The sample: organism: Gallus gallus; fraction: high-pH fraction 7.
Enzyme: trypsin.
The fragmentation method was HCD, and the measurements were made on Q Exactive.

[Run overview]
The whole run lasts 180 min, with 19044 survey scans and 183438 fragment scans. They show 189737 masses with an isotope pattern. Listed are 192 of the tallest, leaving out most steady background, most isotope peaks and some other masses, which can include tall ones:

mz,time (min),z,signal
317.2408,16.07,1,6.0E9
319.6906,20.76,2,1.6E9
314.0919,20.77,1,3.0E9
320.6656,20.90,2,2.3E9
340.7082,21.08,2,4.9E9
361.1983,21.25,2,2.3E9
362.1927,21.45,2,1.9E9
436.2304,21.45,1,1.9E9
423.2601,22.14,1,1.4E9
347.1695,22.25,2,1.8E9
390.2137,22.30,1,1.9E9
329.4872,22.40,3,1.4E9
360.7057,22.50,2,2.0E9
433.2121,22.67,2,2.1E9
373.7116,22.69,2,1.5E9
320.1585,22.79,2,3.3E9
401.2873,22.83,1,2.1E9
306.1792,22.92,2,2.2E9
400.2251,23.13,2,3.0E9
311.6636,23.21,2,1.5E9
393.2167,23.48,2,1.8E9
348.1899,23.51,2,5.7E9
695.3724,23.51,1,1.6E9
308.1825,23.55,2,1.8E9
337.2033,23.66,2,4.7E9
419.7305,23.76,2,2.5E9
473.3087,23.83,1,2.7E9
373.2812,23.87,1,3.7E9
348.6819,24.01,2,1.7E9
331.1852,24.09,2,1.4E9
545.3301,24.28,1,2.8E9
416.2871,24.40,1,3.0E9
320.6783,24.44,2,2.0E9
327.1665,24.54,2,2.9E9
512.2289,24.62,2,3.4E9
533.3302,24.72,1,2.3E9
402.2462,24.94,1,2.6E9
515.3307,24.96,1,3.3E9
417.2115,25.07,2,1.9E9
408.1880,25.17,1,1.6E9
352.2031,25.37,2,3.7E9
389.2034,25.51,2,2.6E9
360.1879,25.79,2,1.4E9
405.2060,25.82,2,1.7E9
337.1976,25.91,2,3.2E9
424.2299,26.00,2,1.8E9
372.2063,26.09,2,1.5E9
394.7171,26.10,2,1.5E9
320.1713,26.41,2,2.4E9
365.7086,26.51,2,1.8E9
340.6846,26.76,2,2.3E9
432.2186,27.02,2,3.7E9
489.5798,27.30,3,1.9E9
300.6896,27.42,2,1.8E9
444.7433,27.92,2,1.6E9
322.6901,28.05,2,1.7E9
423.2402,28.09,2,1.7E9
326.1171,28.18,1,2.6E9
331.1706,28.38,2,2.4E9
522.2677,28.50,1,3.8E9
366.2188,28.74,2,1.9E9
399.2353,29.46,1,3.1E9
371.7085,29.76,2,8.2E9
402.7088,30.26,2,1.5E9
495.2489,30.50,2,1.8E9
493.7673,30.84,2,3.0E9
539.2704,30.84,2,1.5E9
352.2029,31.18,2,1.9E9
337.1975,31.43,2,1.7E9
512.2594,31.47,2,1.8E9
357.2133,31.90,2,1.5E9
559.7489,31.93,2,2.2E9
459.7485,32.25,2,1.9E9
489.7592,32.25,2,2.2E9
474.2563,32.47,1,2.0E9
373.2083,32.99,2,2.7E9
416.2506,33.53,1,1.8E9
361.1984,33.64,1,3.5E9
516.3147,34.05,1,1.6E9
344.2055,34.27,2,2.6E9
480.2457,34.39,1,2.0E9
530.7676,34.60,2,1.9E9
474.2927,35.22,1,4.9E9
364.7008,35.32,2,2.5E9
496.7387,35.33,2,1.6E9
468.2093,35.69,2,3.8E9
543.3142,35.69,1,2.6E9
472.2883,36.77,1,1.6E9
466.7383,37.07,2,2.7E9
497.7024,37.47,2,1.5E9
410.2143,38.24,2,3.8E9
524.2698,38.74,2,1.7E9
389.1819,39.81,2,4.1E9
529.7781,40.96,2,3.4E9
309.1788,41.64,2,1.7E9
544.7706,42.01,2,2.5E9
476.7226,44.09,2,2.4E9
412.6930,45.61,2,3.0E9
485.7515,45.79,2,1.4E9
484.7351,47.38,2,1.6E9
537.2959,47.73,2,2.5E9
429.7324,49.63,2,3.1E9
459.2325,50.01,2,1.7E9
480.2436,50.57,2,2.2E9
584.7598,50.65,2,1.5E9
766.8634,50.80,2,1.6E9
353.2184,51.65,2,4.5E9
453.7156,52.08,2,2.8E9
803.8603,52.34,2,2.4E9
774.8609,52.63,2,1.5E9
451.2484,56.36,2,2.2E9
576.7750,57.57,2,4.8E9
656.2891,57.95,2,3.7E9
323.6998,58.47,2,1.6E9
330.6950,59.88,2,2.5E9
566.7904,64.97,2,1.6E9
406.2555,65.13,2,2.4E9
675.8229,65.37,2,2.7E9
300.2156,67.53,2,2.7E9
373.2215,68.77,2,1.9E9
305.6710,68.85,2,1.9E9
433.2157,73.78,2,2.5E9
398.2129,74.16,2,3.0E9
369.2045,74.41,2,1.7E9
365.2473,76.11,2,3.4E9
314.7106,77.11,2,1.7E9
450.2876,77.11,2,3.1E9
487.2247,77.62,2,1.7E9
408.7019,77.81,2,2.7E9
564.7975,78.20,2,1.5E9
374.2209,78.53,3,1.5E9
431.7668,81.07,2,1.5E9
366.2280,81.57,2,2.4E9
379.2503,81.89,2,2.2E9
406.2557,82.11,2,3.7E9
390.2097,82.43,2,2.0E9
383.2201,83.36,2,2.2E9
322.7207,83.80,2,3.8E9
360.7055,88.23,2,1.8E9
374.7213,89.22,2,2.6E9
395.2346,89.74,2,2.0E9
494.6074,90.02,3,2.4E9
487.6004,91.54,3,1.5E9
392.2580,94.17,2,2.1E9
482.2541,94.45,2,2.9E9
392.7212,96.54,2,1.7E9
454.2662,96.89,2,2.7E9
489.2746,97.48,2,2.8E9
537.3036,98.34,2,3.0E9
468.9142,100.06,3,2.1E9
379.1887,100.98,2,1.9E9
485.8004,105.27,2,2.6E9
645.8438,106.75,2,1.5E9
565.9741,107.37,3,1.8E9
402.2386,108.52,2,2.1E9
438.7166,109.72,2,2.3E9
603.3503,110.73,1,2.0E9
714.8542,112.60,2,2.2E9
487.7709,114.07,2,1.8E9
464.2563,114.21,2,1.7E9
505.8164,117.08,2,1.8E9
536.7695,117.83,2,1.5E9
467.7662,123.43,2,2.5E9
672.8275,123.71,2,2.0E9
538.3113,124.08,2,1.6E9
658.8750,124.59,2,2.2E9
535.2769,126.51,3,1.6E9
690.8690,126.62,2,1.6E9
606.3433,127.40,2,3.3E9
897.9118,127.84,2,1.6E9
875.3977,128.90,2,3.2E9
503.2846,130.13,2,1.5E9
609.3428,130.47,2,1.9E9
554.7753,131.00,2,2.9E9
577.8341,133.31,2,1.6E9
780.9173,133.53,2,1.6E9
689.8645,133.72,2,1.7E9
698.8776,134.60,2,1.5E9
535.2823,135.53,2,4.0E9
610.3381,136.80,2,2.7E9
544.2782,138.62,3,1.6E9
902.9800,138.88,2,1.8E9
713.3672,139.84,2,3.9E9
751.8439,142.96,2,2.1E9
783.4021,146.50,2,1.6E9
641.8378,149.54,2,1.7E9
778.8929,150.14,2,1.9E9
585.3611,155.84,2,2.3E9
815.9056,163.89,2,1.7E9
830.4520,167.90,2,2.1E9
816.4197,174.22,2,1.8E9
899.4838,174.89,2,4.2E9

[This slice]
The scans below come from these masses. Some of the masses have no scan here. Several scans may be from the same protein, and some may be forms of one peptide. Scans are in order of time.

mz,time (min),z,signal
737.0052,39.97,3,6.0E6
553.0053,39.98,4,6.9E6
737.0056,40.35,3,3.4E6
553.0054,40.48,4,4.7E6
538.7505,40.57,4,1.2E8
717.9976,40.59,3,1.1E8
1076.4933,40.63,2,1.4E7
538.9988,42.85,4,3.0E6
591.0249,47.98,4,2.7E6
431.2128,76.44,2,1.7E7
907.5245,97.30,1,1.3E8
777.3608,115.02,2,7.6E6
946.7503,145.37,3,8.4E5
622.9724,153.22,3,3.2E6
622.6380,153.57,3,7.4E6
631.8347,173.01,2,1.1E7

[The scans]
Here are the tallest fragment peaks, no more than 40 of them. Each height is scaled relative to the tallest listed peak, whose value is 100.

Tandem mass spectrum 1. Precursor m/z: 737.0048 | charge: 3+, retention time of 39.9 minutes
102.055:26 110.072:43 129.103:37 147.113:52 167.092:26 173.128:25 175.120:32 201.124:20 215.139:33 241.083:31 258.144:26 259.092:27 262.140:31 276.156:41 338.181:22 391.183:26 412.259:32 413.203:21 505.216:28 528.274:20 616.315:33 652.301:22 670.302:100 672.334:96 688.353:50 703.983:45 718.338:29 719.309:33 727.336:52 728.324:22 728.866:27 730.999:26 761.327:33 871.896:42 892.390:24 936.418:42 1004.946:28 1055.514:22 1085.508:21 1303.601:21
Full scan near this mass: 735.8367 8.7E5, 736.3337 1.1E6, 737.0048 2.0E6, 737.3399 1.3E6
Peak labels: 147.113 is y1+ +K, 276.156 is y2+ +E, 391.183 is y3+ +D, 688.353 is y6+ +PSI, 1303.601 is y12+, 652.301 is y12++, 871.896 is y16++, 936.418 is y17++ +E, 1004.946 is y18++ +H, 670.302 is y18+++, 703.983 is y19+++ +T, 201.124 is b2+ +VT, 338.181 is b3+ +H, 761.327 is b14++, 129.103 is y1-H2O+, 258.144 is y2-H2O+, 173.128 is a2+, 730.999 is parent-H2O+++, 413.203 is int. PSID, 102.055 is E immonium, 110.072 is H immonium
Sequence: VTHESSAH(+57.02)EGQTEAPSIDEK
Certainty: doubtful
Alternatives: none in contention

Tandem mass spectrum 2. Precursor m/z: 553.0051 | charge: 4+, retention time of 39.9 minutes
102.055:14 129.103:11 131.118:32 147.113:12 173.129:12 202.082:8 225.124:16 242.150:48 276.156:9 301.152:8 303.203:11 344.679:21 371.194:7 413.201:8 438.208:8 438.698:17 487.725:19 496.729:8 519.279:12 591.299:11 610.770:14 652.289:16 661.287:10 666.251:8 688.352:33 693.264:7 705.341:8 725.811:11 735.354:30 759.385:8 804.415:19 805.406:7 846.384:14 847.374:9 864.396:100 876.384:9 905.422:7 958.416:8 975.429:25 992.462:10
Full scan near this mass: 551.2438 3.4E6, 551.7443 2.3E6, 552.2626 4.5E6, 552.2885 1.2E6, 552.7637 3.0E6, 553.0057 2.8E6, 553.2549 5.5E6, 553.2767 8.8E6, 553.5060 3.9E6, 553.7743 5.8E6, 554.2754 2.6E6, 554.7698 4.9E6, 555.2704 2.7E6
Peak labels: 147.113 is y1+ +K, 276.156 is y2+ +E, 591.299 is y5+ +SID, 688.352 is y6+ +P, 344.679 is y6++, 759.385 is y7+ +A, 610.770 is b11++, 661.287 is b12++ +T, 725.811 is b13++ +E, 129.103 is y1-H2O+, 371.194 is y7-H2O++, 652.289 is b12-H2O++, 958.416 is b18-H2O++, 173.129 is a2+, 413.201 is int. PSID, 102.055 is E immonium
Sequence: VTHESSAH(+57.02)EGQTEAPSIDEK
Certainty: doubtful
Alternatives: VTH(+57.02)ESSAHEGQTEAPSIDEK [doubtful]

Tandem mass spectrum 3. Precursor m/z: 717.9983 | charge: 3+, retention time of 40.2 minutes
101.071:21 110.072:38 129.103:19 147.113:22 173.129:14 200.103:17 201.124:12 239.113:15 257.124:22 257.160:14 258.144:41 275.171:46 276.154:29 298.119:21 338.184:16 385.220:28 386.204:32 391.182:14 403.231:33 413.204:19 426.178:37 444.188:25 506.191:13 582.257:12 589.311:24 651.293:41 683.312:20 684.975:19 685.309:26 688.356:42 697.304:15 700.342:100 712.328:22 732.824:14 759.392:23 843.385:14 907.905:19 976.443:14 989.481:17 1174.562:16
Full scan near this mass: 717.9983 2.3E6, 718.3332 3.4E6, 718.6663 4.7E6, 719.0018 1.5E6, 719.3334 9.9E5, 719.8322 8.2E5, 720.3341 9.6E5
Peak labels: 147.113 is y1+ +K, 276.154 is y2+ +E, 391.182 is y3+ +D, 688.356 is y6+ +PSI, 759.392 is y7+ +A, 989.481 is y9+ +TE, 1174.562 is y11+ +GQ, 843.385 is y16++, 907.905 is y17++ +E, 976.443 is y18++ +H, 651.293 is y18+++, 684.975 is y19+++ +T, 201.124 is b2+ +VT, 338.184 is b3+ +H, 712.328 is b7+, 582.257 is b11++, 697.304 is b13++ +TE, 732.824 is b14++ +A, 129.103 is y1-H2O+, 258.144 is y2-H2O+, 173.129 is a2+, 239.113 is int. TH, 413.204 is int. PSID, 101.071 is Q immonium, 110.072 is H immonium, 685.309 is y19+++ iso1
Sequence: VTHESSAHEGQTEAPSIDEK
Certainty: confident
Alternatives: none in contention

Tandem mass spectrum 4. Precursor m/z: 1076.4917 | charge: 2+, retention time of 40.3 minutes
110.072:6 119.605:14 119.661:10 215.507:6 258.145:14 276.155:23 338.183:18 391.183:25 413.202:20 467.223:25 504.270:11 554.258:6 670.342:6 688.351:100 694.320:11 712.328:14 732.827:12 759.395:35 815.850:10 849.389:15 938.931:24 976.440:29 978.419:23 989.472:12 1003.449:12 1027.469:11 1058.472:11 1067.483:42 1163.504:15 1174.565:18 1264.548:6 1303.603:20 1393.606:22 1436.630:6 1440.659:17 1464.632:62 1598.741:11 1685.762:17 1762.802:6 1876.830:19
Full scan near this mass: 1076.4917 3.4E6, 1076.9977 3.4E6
The same neutral mass as scan 3, in a different charge state and at about the same time. Shared peaks include scan 3's b14++, y2+, y3+, y6+, y7+, y9+, y11+ and y18++.
Peak labels: 276.155 is y2+ +EK, 391.183 is y3+ +D, 504.270 is y4+ +I, 688.351 is y6+ +PS, 759.395 is y7+ +A, 989.472 is y9+ +TE, 1174.565 is y11+ +GQ, 1303.603 is y12+ +E, 1440.659 is y13+ +H, 1598.741 is y15+ +SA, 1685.762 is y16+ +S, 976.440 is y18++ +HE, 338.183 is b3+ +VTH, 467.223 is b4+ +E, 554.258 is b5+ +S, 712.328 is b7+ +SA, 849.389 is b8+ +H, 978.419 is b9+ +E, 1163.504 is b11+ +GQ, 1264.548 is b12+ +T, 1393.606 is b13+ +E, 1464.632 is b14+ +A, 732.827 is b14++, 1876.830 is b18+, 938.931 is b18++, 1003.449 is b19++ +E, 258.145 is y2-H2O+, 670.342 is y6-H2O+, 694.320 is b7-H2O+, 815.850 is b16-H2O++, 1067.483 is parent-H2O++, 413.202 is int. PSID, 110.072 is H immonium
Sequence: VTHESSAHEGQTEAPSIDEK
Certainty: confident
Alternatives: none in contention

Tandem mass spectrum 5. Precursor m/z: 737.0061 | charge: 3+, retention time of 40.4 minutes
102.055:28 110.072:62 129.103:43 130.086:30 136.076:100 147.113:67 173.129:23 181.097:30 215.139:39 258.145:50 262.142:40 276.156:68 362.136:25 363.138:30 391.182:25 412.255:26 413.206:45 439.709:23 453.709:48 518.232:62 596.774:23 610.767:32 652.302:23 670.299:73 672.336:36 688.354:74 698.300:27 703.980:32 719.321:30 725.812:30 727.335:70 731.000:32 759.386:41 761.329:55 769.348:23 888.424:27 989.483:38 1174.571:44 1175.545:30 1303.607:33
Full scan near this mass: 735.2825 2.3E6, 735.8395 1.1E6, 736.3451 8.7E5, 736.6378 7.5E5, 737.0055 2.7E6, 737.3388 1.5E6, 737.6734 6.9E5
Relative to scan 3, this peptide measures about 57.02 Da heavier. The peaks in common include scan 3's y1+, y2+, y3+, y6+, y7+, y9+ and y11+. Moved by the same mass, divided by the ion's charge: that scan's b7+ to 769.348, b11++ to 610.767, b13++ to 725.812, b14++ to 761.329, y18+++ to 670.299.
Peak labels: 147.113 is y1+ +K, 276.156 is y2+ +E, 391.182 is y3+ +D, 688.354 is y6+ +PSI, 759.386 is y7+ +A, 888.424 is y8+ +E, 989.483 is y9+ +T, 1174.571 is y11+ +GQ, 1303.607 is y12+ +E, 652.302 is y12++, 670.299 is y18+++, 703.980 is y19+++ +T, 698.300 is b6+, 769.348 is b7+ +A, 453.709 is b8++ +H, 518.232 is b9++ +E, 610.767 is b11++ +GQ, 725.812 is b13++ +TE, 761.329 is b14++ +A, 129.103 is y1-H2O+, 130.086 is y1-NH3+, 258.145 is y2-H2O+, 173.129 is a2+, 731.000 is parent-H2O+++, 413.206 is int. PSID, 102.055 is E immonium, 110.072 is H immonium
Sequence: VTH(+57.02)ESSAHEGQTEAPSIDEK
Certainty: tentative
Alternatives: VTHE(+57.02)SSAHEGQTEAPSIDEK [doubtful]

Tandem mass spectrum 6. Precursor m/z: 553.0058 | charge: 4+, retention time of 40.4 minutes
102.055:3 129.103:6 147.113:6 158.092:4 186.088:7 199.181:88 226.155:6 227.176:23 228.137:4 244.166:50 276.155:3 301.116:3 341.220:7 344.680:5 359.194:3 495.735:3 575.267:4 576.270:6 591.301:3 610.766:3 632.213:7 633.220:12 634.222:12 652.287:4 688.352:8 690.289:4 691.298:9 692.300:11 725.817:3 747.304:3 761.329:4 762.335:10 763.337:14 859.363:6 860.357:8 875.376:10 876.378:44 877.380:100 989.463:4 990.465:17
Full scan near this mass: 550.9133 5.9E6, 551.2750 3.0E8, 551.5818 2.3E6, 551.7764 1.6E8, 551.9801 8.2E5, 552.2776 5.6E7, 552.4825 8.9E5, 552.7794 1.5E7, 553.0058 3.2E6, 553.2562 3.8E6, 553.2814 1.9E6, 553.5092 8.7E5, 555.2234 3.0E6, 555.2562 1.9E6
Peak labels: 147.113 is y1+ +K, 276.155 is y2+ +E, 591.301 is y5+ +SID, 688.352 is y6+ +P, 344.680 is y6++, 989.463 is y9+ +TEA, 610.766 is b11++, 725.817 is b13++ +TE, 761.329 is b14++ +A, 129.103 is y1-H2O+, 652.287 is b12-H2O++, 102.055 is E immonium
Sequence: VTHESSAH(+57.02)EGQTEAPSIDEK
Certainty: doubtful
Alternatives: VTH(+57.02)ESSAHEGQTEAPSIDEK [doubtful]

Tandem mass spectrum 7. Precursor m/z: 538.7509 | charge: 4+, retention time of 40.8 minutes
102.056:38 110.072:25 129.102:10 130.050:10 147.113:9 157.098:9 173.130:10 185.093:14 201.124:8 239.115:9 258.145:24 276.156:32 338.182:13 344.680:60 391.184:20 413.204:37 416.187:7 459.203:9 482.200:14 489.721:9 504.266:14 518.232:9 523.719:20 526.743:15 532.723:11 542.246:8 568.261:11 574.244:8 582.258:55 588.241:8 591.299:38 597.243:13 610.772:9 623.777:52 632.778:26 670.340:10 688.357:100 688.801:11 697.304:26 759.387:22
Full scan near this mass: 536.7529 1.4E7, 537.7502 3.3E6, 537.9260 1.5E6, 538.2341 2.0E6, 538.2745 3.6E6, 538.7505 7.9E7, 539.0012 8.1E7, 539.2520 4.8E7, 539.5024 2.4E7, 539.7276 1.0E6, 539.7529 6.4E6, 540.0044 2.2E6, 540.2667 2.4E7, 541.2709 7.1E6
The same neutral mass as scan 3, in a different charge state. Shared peaks include scan 3's b3+, b11++, b13++, y1+, y2+, y3+, y6+ and y7+.
Peak labels: 147.113 is y1+ +K, 276.156 is y2+ +E, 391.184 is y3+ +D, 504.266 is y4+ +I, 591.299 is y5+ +S, 688.357 is y6+ +P, 344.680 is y6++, 759.387 is y7+ +A, 201.124 is b2+ +VT, 338.182 is b3+ +H, 489.721 is b9++, 518.232 is b10++ +G, 582.258 is b11++ +Q, 632.778 is b12++ +T, 697.304 is b13++ +E, 129.102 is y1-H2O+, 258.145 is y2-H2O+, 670.340 is y6-H2O+, 416.187 is b8-H2O++, 623.777 is b12-H2O++, 688.801 is b13-NH3++, 173.130 is a2+, 157.098 is int. PS-CO, 185.093 is int. PS, 239.115 is int. TH, 413.204 is int. PSID, 542.246 is int. PSIDE, 102.056 is E immonium, 110.072 is H immonium
Sequence: VTHESSAHEGQTEAPSIDEK
Certainty: confident
Alternatives: none in contention

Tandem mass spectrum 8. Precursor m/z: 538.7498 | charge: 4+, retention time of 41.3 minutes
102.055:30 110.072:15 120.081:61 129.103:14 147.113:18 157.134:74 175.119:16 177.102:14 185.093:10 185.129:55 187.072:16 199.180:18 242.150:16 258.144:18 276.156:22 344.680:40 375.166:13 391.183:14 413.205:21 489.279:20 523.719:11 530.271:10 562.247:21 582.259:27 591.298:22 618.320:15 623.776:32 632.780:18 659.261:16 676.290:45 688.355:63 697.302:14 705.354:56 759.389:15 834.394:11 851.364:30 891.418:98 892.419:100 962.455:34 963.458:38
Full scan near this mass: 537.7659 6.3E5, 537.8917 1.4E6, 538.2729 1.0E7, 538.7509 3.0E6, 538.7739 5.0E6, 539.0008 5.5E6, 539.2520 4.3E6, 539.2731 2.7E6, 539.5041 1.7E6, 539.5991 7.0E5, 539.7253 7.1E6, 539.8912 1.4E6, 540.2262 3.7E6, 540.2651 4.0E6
Same neutral mass as scan 4, in a different charge state. The peaks in common include that scan's y2+, y3+, y6+ and y7+.
Peak labels: 147.113 is y1+ +K, 276.156 is y2+ +E, 391.183 is y3+ +D, 591.298 is y5+ +SI, 688.355 is y6+ +P, 344.680 is y6++, 759.389 is y7+ +A, 582.259 is b11++, 632.780 is b12++ +T, 697.302 is b13++ +E, 129.103 is y1-H2O+, 258.144 is y2-H2O+, 623.776 is b12-H2O++, 413.205 is int. PSID, 102.055 is E immonium, 110.072 is H immonium
Sequence: VTHESSAHEGQTEAPSIDEK
Certainty: fairly confident
Alternatives: none in contention
Probably mixed in: LAGESESNLR/2 at m/z 538.27, with 175.119 is y1+, 185.129 is b2+, 242.150 is b3+, 489.279 is y4+, 618.320 is y5+, 705.354 is y6+, 834.394 is y7+, 891.418 is y8+, 962.455 is y9+

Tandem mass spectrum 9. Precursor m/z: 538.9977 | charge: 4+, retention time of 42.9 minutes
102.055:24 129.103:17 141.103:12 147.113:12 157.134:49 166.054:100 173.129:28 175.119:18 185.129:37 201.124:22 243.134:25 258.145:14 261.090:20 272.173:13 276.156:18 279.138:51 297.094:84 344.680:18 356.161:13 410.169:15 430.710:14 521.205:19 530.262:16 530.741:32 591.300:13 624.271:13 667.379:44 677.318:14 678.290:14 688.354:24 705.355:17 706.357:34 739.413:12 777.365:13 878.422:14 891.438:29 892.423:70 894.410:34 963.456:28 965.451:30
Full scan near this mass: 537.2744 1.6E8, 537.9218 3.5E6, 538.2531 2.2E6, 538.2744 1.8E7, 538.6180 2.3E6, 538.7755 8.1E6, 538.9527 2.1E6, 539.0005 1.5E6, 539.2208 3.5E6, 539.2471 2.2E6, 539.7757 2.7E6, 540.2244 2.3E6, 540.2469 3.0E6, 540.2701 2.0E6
Peak labels: 147.113 is y1+ +K, 276.156 is y2+ +E, 591.300 is y5+ +SID, 688.354 is y6+ +P, 344.680 is y6++, 201.124 is b2+ +VT, 129.103 is y1-H2O+, 258.145 is y2-H2O+, 624.271 is b12-NH3++, 173.129 is a2+, 102.055 is E immonium
Sequence: VTHESSAHEGQTEAPSIDEK as its M+1 isotope
Certainty: tentative
Alternatives: VTHESSAHEGQ(+0.98)TEAPSIDEK [tentative]

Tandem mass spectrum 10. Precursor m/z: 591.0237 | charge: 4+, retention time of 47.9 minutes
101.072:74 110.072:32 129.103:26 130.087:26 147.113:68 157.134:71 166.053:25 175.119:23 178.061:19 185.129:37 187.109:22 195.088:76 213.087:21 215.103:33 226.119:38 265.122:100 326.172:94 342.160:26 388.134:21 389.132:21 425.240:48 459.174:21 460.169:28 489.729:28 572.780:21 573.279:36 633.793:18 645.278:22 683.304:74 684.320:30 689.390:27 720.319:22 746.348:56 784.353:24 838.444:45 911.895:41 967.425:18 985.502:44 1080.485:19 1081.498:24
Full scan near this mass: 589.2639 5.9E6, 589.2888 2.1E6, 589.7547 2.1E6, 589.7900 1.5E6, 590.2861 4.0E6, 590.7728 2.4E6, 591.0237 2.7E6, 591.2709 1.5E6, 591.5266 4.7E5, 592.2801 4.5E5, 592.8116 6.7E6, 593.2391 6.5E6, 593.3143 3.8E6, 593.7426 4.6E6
Peak labels: 147.113 is y1+ +K, 633.793 is y12++, 746.348 is y14++ +PQ, 911.895 is y17++ +DSE, 683.304 is y19+++ +PQ, 185.129 is b2+ +AL, 129.103 is y1-H2O+, 130.087 is y1-NH3+, 157.134 is a2+, 460.169 is int. QDSE, 101.072 is Q immonium, 110.072 is H immonium
Sequence: ALQPQDSEPQHSSGHGDEEALK as its M+1 isotope
Certainty: fairly confident
Alternatives: none in contention

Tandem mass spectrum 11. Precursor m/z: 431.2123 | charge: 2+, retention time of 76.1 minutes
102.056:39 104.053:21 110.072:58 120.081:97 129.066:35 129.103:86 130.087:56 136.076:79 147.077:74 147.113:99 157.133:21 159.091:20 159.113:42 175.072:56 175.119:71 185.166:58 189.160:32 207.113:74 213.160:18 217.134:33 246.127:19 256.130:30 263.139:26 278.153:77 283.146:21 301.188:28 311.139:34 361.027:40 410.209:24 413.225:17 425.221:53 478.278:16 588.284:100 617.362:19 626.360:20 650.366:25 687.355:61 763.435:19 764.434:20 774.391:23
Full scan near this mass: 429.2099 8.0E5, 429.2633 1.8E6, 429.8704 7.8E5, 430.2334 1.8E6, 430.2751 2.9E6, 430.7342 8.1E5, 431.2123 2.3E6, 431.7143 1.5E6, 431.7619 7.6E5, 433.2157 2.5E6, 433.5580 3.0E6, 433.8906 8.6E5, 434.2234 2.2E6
Peak labels: 147.113 is y1+ +K, 278.153 is y2+ +M, 425.221 is y3+ +F, 588.284 is y4+ +Y, 687.355 is y5+ +V, 774.391 is y6+ +S, 175.072 is b2+ +SS, 129.103 is y1-H2O+, 130.087 is y1-NH3+, 256.130 is b3-H2O+, 147.077 is a2+, 263.139 is int. VY, 283.146 is int. YF-CO, 311.139 is int. YF, 410.209 is int. VYF, 104.053 is M immonium, 120.081 is F immonium, 136.076 is Y immonium
Sequence: SSVYFMK
Certainty: confident
Alternatives: none in contention

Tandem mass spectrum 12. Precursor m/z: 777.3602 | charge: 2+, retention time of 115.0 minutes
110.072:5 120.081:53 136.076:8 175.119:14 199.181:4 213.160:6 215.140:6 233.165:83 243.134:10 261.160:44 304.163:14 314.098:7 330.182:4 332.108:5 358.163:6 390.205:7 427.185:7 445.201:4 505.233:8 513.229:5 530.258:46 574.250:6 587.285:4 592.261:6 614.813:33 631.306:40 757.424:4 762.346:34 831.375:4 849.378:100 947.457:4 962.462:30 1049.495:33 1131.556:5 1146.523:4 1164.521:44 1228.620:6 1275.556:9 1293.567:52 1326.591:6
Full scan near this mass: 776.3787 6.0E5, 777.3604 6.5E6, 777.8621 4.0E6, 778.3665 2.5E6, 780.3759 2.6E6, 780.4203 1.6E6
Peak labels: 175.119 is y1+ +R, 304.163 is y2+ +E, 530.258 is y4+ +PE, 631.306 is y5+ +T, 762.346 is y6+ +M, 849.378 is y7+ +S, 962.462 is y8+ +L, 1049.495 is y9+ +S, 1164.521 is y10+ +D, 1293.567 is y11+ +E, 261.160 is b2+ +FL, 390.205 is b3+ +E, 505.233 is b4+ +D, 592.261 is b5+ +S, 513.229 is y4-NH3+, 831.375 is y7-H2O+, 1275.556 is y11-H2O+, 574.250 is b5-H2O+, 233.165 is a2+, 215.140 is int. LE-CO, 243.134 is int. LE, 314.098 is int. EDS-H2O, 332.108 is int. EDS, 358.163 is int. LED, 120.081 is F immonium
Sequence: FLEDSLSMTPEER
Certainty: confident
Alternatives: none in contention

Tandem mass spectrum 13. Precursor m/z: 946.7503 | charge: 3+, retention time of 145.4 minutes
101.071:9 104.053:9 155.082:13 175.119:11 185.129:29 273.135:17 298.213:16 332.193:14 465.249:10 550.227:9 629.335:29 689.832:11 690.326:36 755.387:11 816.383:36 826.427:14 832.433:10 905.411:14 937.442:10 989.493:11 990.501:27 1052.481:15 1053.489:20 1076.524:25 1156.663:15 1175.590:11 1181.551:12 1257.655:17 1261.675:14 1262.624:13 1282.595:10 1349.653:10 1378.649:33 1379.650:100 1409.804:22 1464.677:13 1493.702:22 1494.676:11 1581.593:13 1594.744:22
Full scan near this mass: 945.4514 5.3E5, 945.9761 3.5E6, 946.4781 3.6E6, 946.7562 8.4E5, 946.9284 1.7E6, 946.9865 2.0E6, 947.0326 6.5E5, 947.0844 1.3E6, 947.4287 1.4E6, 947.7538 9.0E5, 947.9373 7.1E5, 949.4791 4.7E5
Peak labels: 332.193 is y3+ +ANK, 832.433 is y8+, 990.501 is y10+ +GT, 1257.655 is y13+ +PGL, 629.335 is y13++, 1581.593 is b15+, 104.053 is M immonium
Sequence: YPSFTSSGSC(+57.02)SSMSDPGLGTGGWSIANK
Certainty: tentative
Alternatives: none in contention
Probably mixed in: ALITNPTQFNLQMEDR/2 at m/z 945.98, with 175.119 is y1+, 185.129 is b2+, 298.213 is b3+, 550.227 is y4+, 905.411 is y7+, 1052.481 is y8+, 1378.649 is y11+

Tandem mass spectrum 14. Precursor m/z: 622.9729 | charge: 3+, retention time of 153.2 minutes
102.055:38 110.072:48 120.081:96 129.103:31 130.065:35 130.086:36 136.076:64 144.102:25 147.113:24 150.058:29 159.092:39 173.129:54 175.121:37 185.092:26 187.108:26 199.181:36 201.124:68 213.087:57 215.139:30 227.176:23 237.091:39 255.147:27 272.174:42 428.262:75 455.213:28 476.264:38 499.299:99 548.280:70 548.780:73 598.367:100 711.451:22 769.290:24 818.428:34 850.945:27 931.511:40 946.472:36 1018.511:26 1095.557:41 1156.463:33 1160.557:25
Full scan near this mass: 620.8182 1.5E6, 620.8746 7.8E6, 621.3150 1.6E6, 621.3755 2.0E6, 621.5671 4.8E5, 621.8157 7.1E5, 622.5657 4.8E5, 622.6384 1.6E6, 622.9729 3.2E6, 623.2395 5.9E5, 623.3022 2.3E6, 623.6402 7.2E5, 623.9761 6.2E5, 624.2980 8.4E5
Peak labels: 175.121 is y1+ +R, 476.264 is y4+ +PFG, 1095.557 is y9+, 548.280 is y9++, 455.213 is int. PDLE, 102.055 is E immonium, 110.072 is H immonium, 120.081 is F immonium, 159.092 is W immonium, 548.780 is y9++ iso1
Sequence: SDPDLEIPWAQHPFGR as its M+2 isotope
Certainty: tentative
Alternatives: none in contention

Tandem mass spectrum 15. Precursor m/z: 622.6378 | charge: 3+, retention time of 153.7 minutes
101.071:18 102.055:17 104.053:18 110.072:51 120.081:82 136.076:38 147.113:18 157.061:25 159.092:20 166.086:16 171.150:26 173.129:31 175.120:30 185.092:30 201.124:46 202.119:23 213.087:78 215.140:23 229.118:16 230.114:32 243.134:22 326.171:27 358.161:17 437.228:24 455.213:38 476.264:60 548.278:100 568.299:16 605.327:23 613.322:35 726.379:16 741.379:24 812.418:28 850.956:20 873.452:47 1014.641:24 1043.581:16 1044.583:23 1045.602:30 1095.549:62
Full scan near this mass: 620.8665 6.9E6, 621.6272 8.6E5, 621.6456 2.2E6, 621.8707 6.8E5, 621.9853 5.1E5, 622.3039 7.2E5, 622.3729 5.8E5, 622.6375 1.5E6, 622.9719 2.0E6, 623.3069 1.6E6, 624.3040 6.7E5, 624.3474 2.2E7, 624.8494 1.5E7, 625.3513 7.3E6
Peak labels: 175.120 is y1+ +R, 476.264 is y4+ +PFG, 613.322 is y5+ +H, 741.379 is y6+ +Q, 812.418 is y7+ +A, 1095.549 is y9+ +PW, 548.278 is y9++, 326.171 is int. PDL, 358.161 is int. DLE, 455.213 is int. PDLE, 568.299 is int. PDLEI, 101.071 is Q immonium, 102.055 is E immonium, 110.072 is H immonium, 120.081 is F immonium, 159.092 is W immonium
Sequence: SDPDLEIPWAQHPFGR as its M+1 isotope
Certainty: fairly confident
Alternatives: none in contention

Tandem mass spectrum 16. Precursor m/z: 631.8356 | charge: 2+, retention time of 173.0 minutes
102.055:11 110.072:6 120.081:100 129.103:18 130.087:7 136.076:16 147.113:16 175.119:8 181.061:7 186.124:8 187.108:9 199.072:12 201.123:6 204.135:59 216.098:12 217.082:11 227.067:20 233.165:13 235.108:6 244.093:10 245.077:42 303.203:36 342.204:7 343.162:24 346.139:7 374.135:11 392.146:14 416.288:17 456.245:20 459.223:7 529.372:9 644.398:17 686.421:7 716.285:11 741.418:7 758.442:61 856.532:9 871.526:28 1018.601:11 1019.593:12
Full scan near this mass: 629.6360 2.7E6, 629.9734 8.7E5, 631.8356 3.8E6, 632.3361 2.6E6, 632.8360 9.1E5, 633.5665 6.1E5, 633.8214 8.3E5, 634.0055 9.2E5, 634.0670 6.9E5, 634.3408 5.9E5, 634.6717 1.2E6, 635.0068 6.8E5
Peak labels: 147.113 is y1+ +K, 204.135 is y2+ +G, 303.203 is y3+ +V, 416.288 is y4+ +L, 529.372 is y5+ +L, 644.398 is y6+ +D, 758.442 is y7+ +N, 871.526 is y8+ +L, 1018.601 is y9+ +F, 245.077 is b2+ +ED, 392.146 is b3+ +F, 129.103 is y1-H2O+, 130.087 is y1-NH3+, 186.124 is y2-H2O+, 187.108 is y2-NH3+, 741.418 is y7-NH3+, 227.067 is b2-H2O+, 374.135 is b3-H2O+, 716.285 is b6-H2O+, 102.055 is a1+, 217.082 is a2+, 342.204 is int. DLL, 343.162 is int. LND, 456.245 is int. LNDL, 120.081 is F immonium
Sequence: EDFLNDLLVGK
Certainty: confident
Alternatives: none in contention

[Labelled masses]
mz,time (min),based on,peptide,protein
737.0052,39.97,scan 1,VTHESSAH(+57.02)EGQTEAPSIDEK (only a guess),"UCH-6, if the peptide is right"
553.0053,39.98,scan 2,VTHESSAH(+57.02)EGQTEAPSIDEK (only a guess),"UCH-6, if the peptide is right"
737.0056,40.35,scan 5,VTH(+57.02)ESSAHEGQTEAPSIDEK (uncertain),"UCH-6, if the peptide is right"
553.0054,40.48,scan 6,VTHESSAH(+57.02)EGQTEAPSIDEK (only a guess),"UCH-6, if the peptide is right"
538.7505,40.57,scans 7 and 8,VTHESSAHEGQTEAPSIDEK,UCH-6
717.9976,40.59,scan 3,VTHESSAHEGQTEAPSIDEK,UCH-6
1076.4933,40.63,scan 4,VTHESSAHEGQTEAPSIDEK,UCH-6
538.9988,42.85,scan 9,VTHESSAHEGQTEAPSIDEK as its M+1 isotope (only a guess),"UCH-6, if the peptide is right"
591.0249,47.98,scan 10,ALQPQDSEPQHSSGHGDEEALK as its M+1 isotope,WDR59
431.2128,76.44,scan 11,SSVYFMK,UCH-6 (or a close relative)
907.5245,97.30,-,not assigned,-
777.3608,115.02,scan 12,FLEDSLSMTPEER,UCH-6
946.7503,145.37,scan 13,YPSFTSSGSC(+57.02)SSMSDPGLGTGGWSIANK (uncertain),"WDR59, if the peptide is right"
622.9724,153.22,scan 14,SDPDLEIPWAQHPFGR as its M+2 isotope (uncertain),"WDR59, if the peptide is right"
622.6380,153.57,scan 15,SDPDLEIPWAQHPFGR as its M+1 isotope,WDR59
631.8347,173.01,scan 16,EDFLNDLLVGK,WDR59

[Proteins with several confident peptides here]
- Scans 3, 4, 7, 8, 11 and 12: 3 peptides of Ubiquitin carboxyl-terminal hydrolase (UCH-6, Q9PW67). These scans cover residues 82-88, 122-134 and 146-165 of its 230 residues. 1 of the peptides could also come from a close relative. Scans 1, 2, 5, 6 and 9 may belong here too.
- Scans 10, 15 and 16: 3 peptides of GATOR2 complex protein WDR59 (WDR59, Q5ZLG9). These scans cover residues 348-380 and 711-726 of its 973 residues. Scans 13 and 14 may belong here too.